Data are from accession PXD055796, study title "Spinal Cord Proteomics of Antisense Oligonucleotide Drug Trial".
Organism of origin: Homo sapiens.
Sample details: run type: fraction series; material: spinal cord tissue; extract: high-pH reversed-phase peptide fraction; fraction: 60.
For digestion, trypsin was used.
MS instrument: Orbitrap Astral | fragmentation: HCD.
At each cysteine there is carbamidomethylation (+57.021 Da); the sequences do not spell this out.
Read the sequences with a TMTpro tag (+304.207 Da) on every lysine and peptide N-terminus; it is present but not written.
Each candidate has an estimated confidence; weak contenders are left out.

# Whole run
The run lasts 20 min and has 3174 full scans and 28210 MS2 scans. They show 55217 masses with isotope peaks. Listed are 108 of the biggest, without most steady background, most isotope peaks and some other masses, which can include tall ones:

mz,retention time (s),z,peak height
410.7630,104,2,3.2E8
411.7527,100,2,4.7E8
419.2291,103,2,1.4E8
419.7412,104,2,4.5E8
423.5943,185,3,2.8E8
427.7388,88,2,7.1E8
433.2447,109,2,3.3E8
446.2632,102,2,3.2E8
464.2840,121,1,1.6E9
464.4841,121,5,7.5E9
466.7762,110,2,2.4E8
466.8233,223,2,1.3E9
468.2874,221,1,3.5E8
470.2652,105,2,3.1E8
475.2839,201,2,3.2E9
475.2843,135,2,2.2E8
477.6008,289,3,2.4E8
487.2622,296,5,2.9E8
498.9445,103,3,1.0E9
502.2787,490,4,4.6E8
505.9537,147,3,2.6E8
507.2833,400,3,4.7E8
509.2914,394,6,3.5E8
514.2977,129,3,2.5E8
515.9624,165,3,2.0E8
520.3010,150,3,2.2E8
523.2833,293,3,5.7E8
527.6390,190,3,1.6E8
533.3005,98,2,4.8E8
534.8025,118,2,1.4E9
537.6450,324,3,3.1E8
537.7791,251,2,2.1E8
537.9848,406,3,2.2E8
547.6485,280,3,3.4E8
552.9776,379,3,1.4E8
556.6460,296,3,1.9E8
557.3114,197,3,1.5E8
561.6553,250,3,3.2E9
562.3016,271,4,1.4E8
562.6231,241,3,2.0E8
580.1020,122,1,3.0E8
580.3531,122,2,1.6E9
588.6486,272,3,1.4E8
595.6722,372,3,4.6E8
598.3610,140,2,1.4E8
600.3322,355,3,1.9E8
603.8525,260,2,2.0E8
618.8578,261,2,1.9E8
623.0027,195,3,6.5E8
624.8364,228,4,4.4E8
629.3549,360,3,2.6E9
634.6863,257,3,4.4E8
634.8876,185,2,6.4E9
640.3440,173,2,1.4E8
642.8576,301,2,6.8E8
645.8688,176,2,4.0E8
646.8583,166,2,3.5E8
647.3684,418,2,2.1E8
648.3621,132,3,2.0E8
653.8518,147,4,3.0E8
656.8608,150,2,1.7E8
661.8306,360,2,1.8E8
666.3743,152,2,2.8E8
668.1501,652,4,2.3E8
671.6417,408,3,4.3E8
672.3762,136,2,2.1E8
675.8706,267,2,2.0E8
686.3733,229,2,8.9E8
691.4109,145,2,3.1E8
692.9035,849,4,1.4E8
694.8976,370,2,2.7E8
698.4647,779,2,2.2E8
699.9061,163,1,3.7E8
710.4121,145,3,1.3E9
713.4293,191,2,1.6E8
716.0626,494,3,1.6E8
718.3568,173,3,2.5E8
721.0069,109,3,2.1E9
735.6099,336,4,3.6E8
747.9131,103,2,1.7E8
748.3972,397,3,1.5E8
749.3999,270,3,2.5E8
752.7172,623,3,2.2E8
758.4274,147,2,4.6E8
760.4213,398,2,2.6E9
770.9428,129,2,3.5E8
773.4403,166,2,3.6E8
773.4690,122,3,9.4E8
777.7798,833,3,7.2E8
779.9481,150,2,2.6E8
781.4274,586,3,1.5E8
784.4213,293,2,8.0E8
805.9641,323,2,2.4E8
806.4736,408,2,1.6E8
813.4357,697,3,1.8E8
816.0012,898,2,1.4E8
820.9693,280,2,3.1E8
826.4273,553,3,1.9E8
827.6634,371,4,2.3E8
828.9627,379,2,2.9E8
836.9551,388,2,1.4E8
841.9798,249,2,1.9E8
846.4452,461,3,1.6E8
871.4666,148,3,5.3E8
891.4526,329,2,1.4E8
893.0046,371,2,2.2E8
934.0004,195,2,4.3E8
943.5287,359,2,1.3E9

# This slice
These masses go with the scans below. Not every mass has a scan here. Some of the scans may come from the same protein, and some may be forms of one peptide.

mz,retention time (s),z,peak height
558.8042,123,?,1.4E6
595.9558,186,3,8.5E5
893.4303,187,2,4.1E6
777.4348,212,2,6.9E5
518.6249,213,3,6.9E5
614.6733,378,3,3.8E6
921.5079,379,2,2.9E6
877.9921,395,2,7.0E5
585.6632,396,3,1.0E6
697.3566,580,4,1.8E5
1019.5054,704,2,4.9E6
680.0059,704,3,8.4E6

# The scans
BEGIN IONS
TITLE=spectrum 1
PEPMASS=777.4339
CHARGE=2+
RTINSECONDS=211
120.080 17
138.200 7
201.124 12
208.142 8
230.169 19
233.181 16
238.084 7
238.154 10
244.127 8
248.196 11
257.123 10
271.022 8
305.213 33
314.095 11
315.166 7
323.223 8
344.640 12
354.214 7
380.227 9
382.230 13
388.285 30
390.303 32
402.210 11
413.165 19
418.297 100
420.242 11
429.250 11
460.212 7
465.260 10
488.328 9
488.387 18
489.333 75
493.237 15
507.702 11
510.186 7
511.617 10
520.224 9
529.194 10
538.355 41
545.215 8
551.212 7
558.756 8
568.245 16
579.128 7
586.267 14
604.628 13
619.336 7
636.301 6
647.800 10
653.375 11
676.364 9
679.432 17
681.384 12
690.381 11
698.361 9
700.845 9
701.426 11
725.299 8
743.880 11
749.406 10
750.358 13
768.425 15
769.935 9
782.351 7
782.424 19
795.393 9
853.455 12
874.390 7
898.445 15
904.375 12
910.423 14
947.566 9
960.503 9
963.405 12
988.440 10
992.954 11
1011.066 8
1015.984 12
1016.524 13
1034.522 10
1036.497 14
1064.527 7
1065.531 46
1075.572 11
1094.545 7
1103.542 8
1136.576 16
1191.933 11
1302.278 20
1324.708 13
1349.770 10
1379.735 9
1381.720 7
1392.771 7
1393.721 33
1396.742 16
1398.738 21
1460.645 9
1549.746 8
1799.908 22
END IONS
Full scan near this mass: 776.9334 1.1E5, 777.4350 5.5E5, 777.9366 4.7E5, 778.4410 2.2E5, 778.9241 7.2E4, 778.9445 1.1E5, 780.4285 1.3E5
First choice: LAPDAEDSK
Reliability: very high
Source protein: Laminin subunit alpha-1 (LAMA1, P25391)
Marked peaks:
- 305.21: cleaved tag
- 390.30: a1
- 413.17: internal PDAE
- 418.30: b1
- 489.33: b2
- 538.36: y2
- 653.38: y3
- 701.43: b4
- 768.43: prec-H2O^2
- 782.42: y4
- 853.46: y5
- 1016.52: b7
- 1065.53: y7
- 1103.54: b8
- 1136.58: y8

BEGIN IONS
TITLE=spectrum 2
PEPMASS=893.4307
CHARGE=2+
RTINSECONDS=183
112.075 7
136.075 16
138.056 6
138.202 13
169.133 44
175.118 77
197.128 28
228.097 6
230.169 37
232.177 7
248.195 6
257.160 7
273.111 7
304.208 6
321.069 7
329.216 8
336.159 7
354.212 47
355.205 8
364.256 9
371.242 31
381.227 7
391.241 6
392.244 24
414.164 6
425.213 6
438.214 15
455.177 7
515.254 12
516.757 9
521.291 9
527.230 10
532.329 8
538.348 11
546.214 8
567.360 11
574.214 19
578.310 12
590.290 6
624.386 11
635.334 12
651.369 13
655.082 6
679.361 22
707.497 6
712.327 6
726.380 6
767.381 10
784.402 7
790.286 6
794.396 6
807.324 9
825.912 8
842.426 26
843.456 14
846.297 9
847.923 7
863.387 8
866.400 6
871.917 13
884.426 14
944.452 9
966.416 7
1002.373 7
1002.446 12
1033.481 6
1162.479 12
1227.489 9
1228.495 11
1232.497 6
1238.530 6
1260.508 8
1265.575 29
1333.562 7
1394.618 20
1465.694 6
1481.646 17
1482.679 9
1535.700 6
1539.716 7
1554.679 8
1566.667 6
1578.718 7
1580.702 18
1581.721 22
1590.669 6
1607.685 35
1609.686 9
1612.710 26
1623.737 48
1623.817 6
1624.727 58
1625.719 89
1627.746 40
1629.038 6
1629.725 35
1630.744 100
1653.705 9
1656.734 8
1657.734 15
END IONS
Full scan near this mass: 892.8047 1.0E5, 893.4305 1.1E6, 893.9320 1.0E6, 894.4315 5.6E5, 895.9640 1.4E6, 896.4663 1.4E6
First choice: SEGTYCCGPVPVR
Reliability: very high
Source protein: Protein-glutamine gamma-glutamyltransferase 2 (TGM2, P21980)
Marked peaks:
- 136.08: Imm-Y
- 175.12: y1
- 257.16: y2-NH3
- 354.21: y3-NH3
- 364.26: a1
- 371.24: y3
- 392.24: b1
- 521.29: b2
- 567.36: y5
- 578.31: b3
- 624.39: y6
- 679.36: b4
- 767.38: y7-NH3
- 784.40: y7
- 842.43: b5
- 884.43: prec-H2O^2
- 944.45: y8
- 1002.45: b6
- 1162.48: b7
- 1265.58: y11
- 1394.62: y12

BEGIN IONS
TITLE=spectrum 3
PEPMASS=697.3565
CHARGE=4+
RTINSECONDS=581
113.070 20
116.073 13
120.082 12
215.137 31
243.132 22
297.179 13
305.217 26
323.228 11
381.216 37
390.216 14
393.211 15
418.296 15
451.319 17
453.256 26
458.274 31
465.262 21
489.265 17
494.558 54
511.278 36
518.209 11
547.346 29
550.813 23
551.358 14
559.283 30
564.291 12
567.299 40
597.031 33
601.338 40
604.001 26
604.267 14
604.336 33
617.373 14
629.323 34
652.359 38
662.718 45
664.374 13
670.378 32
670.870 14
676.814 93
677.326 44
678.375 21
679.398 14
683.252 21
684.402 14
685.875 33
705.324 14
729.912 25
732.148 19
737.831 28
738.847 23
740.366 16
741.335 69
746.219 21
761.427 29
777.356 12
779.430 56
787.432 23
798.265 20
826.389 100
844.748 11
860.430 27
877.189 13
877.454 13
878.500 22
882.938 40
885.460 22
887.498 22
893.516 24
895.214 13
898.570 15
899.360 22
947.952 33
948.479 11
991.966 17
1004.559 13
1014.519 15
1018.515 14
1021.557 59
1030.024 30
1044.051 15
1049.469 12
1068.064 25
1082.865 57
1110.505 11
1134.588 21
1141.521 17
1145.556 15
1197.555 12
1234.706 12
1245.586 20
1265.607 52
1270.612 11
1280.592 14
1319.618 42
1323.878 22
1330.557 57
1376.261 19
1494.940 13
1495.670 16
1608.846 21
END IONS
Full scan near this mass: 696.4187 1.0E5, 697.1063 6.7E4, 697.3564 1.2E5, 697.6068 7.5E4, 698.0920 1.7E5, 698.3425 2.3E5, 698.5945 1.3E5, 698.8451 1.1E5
First choice: LEMTLEIVAESEHEERPAGQGR as its M+1 isotope
Reliability: high
Source protein: Dysferlin (DYSF, O75923)
Marked peaks:
- 418.30: b1
- 494.56: y13^3
- 547.35: b2
- 676.81: y12^2
- 678.38: b3
- 741.34: y13^2
- 761.43: b4-H2O
- 779.43: b4
- 826.39: y15^2
- 882.94: y16^2
- 1021.56: b6
- 1265.61: y11

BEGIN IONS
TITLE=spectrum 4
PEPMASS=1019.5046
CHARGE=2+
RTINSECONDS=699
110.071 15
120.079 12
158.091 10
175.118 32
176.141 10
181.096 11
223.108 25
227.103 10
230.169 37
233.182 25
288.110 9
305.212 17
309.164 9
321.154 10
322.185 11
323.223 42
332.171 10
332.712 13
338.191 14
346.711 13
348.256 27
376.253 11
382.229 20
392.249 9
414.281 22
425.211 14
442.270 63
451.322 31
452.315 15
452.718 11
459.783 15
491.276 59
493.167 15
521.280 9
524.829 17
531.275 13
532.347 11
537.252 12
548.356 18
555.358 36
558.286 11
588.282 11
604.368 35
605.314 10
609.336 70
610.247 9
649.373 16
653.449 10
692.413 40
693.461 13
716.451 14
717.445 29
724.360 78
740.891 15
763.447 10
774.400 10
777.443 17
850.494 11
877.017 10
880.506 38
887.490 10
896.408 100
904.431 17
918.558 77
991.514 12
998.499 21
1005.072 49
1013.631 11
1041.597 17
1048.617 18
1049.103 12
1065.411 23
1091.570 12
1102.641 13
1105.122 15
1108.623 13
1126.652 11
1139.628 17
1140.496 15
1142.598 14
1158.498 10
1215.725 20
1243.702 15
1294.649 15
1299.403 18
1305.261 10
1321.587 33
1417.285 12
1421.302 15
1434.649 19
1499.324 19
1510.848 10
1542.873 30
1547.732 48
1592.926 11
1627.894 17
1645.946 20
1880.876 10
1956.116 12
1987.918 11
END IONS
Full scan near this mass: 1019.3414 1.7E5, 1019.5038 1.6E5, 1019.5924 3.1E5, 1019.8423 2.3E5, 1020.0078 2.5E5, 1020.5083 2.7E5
First choice: ADILYFDGDDAISYR
Reliability: very high
Source protein: Contactin-associated protein 1 (CNTNAP1, P78357)
Marked peaks:
- 120.08: Imm-F
- 158.09: y1-NH3
- 175.12: y1
- 305.21: cleaved tag
- 321.15: y2-NH3
- 348.26: a1
- 376.25: b1
- 425.21: y3
- 491.28: b2
- 604.37: b3
- 609.34: y5
- 717.45: b4
- 724.36: y6
- 880.51: b5
- 896.41: y8
- 1140.50: y10-H2O
- 1142.60: b7
- 1158.50: y10
- 1321.59: y11
- 1434.65: y12
- 1547.73: y13

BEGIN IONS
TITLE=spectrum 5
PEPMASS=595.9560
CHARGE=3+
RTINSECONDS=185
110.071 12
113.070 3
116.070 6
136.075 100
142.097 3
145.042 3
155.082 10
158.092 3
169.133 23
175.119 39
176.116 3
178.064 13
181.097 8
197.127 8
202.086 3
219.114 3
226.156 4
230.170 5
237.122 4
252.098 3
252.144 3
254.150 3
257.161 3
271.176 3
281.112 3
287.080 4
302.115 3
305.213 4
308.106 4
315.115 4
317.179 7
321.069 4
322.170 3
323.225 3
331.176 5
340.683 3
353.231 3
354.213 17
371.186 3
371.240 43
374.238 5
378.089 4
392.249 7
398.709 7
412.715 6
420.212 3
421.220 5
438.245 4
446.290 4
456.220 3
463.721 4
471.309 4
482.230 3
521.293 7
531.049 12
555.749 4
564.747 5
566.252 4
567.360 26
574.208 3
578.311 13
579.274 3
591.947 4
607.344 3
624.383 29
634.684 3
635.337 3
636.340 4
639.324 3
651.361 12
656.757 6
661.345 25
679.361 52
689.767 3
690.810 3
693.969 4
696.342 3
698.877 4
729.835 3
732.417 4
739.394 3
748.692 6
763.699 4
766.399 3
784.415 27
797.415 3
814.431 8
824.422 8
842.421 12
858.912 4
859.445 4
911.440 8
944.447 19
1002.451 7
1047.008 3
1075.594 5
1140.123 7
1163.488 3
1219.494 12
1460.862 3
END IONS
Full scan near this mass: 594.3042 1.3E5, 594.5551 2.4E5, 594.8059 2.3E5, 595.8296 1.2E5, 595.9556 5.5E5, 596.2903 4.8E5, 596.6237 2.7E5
Same neutral mass as scan 2, at another charge and at about the same time. Recurring here: that scan's b5, b6, y1, y3, y5, y6, y7 and y8.
First choice: SEGTYCCGPVPVR
Reliability: very high
Source protein: Protein-glutamine gamma-glutamyltransferase 2 (TGM2, P21980)
Marked peaks:
- 136.08: Imm-Y
- 155.08: internal GP
- 158.09: y1-NH3
- 169.13: internal PV-CO
- 175.12: y1
- 197.13: internal PV
- 254.15: internal GPV
- 257.16: y2-NH3
- 305.21: cleaved tag
- 315.12: internal CGP
- 321.07: internal CC
- 353.23: y3-H2O
- 354.21: y3-NH3
- 371.24: y3
- 378.09: internal CCG
- 392.25: b1
- 521.29: b2
- 567.36: y5
- 578.31: b3
- 624.38: y6
- 651.36: a4
- 661.35: b4-H2O
- 679.36: b4
- 784.42: y7
- 814.43: a5
- 824.42: b5-H2O
- 842.42: b5
- 944.45: y8
- 1002.45: b6
- 1219.49: b8

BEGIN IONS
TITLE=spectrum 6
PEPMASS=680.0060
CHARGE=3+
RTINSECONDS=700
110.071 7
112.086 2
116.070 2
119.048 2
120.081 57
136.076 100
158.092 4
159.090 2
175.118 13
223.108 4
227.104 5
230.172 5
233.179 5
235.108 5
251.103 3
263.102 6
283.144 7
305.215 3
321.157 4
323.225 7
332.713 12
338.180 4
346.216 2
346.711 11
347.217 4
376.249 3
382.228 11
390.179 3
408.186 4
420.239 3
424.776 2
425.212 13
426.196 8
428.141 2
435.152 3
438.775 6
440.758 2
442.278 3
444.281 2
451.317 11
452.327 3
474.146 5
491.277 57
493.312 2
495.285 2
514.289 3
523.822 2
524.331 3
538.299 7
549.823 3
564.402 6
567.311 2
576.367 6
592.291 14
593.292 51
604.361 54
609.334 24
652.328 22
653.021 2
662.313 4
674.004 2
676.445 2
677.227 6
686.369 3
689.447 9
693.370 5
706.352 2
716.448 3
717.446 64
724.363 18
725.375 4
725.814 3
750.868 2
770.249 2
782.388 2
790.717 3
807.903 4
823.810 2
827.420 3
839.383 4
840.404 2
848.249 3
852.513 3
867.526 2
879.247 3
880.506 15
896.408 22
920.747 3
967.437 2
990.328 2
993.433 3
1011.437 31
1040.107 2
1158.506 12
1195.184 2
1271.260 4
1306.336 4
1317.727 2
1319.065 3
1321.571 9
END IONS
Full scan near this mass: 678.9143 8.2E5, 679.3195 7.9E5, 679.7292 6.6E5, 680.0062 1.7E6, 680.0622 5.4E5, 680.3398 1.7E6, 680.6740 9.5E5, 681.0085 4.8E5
Same neutral mass as scan 4, in a different charge state and at about the same time. The peaks in common include that scan's b5, y1, y3, y5, y6, y8, y10 and y11.
First choice: ADILYFDGDDAISYR
Reliability: very high
Source protein: Contactin-associated protein 1 (CNTNAP1, P78357)
Marked peaks:
- 112.09: Imm-R-NH3
- 120.08: Imm-F
- 136.08: Imm-Y
- 158.09: y1-NH3
- 175.12: y1
- 223.11: internal SY-CO
- 235.11: internal FD-CO
- 251.10: internal SY
- 263.10: internal FD
- 305.22: cleaved tag
- 321.16: y2-NH3
- 338.18: y2
- 376.25: b1
- 408.19: y3-NH3
- 425.21: y3
- 435.15: internal FDGD
- 491.28: b2
- 538.30: y4
- 576.37: a3
- 604.36: b3
- 609.33: y5
- 674.00: prec-H2O^3
- 689.45: a4
- 706.35: y6-H2O
- 717.45: b4
- 724.36: y6
- 839.38: y7
- 852.51: a5
- 880.51: b5
- 896.41: y8
- 993.43: y9-H2O
- 1011.44: y9
- 1158.51: y10
- 1321.57: y11

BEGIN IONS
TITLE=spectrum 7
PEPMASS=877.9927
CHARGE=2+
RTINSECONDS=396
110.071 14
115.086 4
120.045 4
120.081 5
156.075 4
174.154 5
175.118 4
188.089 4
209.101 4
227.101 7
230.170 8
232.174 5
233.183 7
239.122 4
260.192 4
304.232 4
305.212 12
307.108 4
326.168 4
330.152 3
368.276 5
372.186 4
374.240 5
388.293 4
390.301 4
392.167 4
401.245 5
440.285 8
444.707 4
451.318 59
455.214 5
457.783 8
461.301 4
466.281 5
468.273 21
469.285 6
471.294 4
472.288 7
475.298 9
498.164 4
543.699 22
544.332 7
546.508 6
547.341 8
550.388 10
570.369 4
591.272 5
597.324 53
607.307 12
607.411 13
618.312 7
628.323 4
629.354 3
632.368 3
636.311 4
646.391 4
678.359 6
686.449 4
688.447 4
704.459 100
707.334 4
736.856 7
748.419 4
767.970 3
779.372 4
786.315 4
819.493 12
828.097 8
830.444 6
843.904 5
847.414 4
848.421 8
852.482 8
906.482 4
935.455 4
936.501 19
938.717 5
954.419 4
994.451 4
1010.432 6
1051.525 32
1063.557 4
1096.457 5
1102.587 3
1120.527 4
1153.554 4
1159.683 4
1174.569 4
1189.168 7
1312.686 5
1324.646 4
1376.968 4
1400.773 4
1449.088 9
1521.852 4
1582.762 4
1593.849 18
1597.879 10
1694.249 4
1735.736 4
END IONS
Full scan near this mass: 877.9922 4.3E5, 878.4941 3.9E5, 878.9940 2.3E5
First choice: YEPLEDPGVK
Reliability: very high
Source protein: Transaldolase (TALDO1, P37837)
Marked peaks:
- 227.10: internal EP
- 305.21: cleaved tag
- 401.25: y5-H2O^2
- 440.29: a1
- 451.32: y1
- 455.21: internal PLED
- 468.27: b1
- 550.39: y2
- 597.32: b2
- 607.41: y3
- 686.45: y4-H2O
- 704.46: y4
- 819.49: y5
- 936.50: b5
- 1051.53: b6

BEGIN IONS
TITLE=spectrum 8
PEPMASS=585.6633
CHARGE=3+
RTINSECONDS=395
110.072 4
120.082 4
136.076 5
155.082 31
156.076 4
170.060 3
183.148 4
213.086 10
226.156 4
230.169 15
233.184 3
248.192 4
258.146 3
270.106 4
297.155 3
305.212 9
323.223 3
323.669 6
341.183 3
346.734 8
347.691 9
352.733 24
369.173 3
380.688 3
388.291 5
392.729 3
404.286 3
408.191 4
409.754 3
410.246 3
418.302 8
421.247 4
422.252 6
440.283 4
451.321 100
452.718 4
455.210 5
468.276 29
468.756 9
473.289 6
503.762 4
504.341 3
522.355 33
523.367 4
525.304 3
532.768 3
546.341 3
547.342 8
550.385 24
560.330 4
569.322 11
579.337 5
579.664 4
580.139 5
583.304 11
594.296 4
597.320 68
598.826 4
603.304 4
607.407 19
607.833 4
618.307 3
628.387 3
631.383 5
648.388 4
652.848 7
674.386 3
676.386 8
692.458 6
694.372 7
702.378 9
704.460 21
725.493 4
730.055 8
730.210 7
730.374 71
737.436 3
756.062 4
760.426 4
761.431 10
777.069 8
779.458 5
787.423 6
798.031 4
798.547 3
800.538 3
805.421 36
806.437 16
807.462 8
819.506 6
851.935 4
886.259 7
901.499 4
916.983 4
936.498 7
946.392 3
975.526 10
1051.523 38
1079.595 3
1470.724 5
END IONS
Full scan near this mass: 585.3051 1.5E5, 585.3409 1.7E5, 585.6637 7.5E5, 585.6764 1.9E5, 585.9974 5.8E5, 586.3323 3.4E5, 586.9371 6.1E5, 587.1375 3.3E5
Same neutral mass as scan 7, at another charge and at about the same time. Shared peaks include scan 7's b1, b2, b5, b6, y1, y2, y3 and y4.
First choice: YEPLEDPGVK
Reliability: very high
Source protein: Transaldolase (TALDO1, P37837)
Marked peaks:
- 136.08: Imm-Y
- 270.11: internal DPG
- 305.21: cleaved tag
- 352.73: y4^2
- 369.17: internal DPGV
- 410.25: y5^2
- 440.28: a1
- 451.32: y1
- 455.21: internal PLED
- 468.28: b1
- 550.39: y2
- 569.32: a2
- 579.66: prec-H2O^3
- 597.32: b2
- 607.41: y3
- 694.37: b3
- 704.46: y4
- 779.46: a4
- 807.46: b4
- 936.50: b5
- 1051.52: b6

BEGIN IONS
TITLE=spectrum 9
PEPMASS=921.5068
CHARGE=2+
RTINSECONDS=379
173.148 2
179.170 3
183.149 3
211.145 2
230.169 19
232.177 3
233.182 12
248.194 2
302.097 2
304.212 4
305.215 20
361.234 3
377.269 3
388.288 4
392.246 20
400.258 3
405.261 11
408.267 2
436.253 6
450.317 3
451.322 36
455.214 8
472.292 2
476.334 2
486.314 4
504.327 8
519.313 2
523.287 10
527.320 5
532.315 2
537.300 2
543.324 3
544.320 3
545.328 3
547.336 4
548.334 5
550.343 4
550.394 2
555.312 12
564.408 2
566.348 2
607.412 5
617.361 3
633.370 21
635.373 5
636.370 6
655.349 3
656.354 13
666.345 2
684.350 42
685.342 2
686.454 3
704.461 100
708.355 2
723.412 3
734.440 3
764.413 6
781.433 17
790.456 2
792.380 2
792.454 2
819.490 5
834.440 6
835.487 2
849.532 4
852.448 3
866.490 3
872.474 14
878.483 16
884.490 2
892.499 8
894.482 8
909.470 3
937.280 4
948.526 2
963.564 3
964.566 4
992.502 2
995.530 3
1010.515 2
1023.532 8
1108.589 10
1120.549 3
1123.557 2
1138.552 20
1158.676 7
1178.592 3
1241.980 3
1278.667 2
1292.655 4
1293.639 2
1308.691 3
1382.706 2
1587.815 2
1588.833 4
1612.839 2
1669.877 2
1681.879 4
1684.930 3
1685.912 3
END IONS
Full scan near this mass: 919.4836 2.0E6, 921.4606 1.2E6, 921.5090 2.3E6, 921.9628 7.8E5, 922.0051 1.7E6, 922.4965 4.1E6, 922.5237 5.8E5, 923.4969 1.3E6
Against scan 7, this peptide measures about 87.03 Da heavier. The peaks in common include that scan's y1, y2, y3, y4 and y5. Moved by the same mass: scan 7's b1 to 555.31 (b2 here), b2 to 684.35 (b3 here), b5 to 1023.53 (b6 here), b6 to 1138.55 (b7 here).
First choice: SYEPLEDPGVK
Reliability: very high
Source protein: Transaldolase (TALDO1, P37837)
Marked peaks:
- 183.15: internal PL-CO
- 211.15: internal PL
- 305.22: cleaved tag
- 392.25: b1
- 451.32: y1
- 455.21: internal PLED
- 527.32: a2
- 537.30: b2-H2O
- 550.39: y2
- 555.31: b2
- 607.41: y3
- 656.35: a3
- 666.35: b3-H2O
- 684.35: b3
- 686.45: y4-H2O
- 704.46: y4
- 819.49: y5
- 866.49: a5
- 894.48: b5
- 948.53: y6
- 1023.53: b6
- 1120.55: b7-H2O
- 1138.55: b7
- 1158.68: y8
- 1292.66: b9

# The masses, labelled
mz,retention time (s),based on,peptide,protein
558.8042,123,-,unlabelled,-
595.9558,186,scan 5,SEGTYCCGPVPVR,TGM2
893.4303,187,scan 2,SEGTYCCGPVPVR,TGM2
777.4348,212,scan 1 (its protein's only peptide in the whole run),LAPDAEDSK,LAMA1 (rests on one peptide)
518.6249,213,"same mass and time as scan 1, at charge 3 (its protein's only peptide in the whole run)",LAPDAEDSK,LAMA1 (rests on one peptide)
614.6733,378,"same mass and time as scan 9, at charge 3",SYEPLEDPGVK,TALDO1
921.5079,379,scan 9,SYEPLEDPGVK,TALDO1
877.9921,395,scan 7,YEPLEDPGVK,TALDO1
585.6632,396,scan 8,YEPLEDPGVK,TALDO1
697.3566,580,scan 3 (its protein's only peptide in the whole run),LEMTLEIVAESEHEERPAGQGR as its M+1 isotope,DYSF (rests on one peptide)
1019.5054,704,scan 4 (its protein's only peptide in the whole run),ADILYFDGDDAISYR,CNTNAP1 (rests on one peptide)
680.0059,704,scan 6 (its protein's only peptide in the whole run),ADILYFDGDDAISYR,CNTNAP1 (rests on one peptide)

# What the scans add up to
- Scans 7, 8 and 9: 2 peptides of Transaldolase (TALDO1, P37837). These scans cover residues 205-215 of its 337 residues.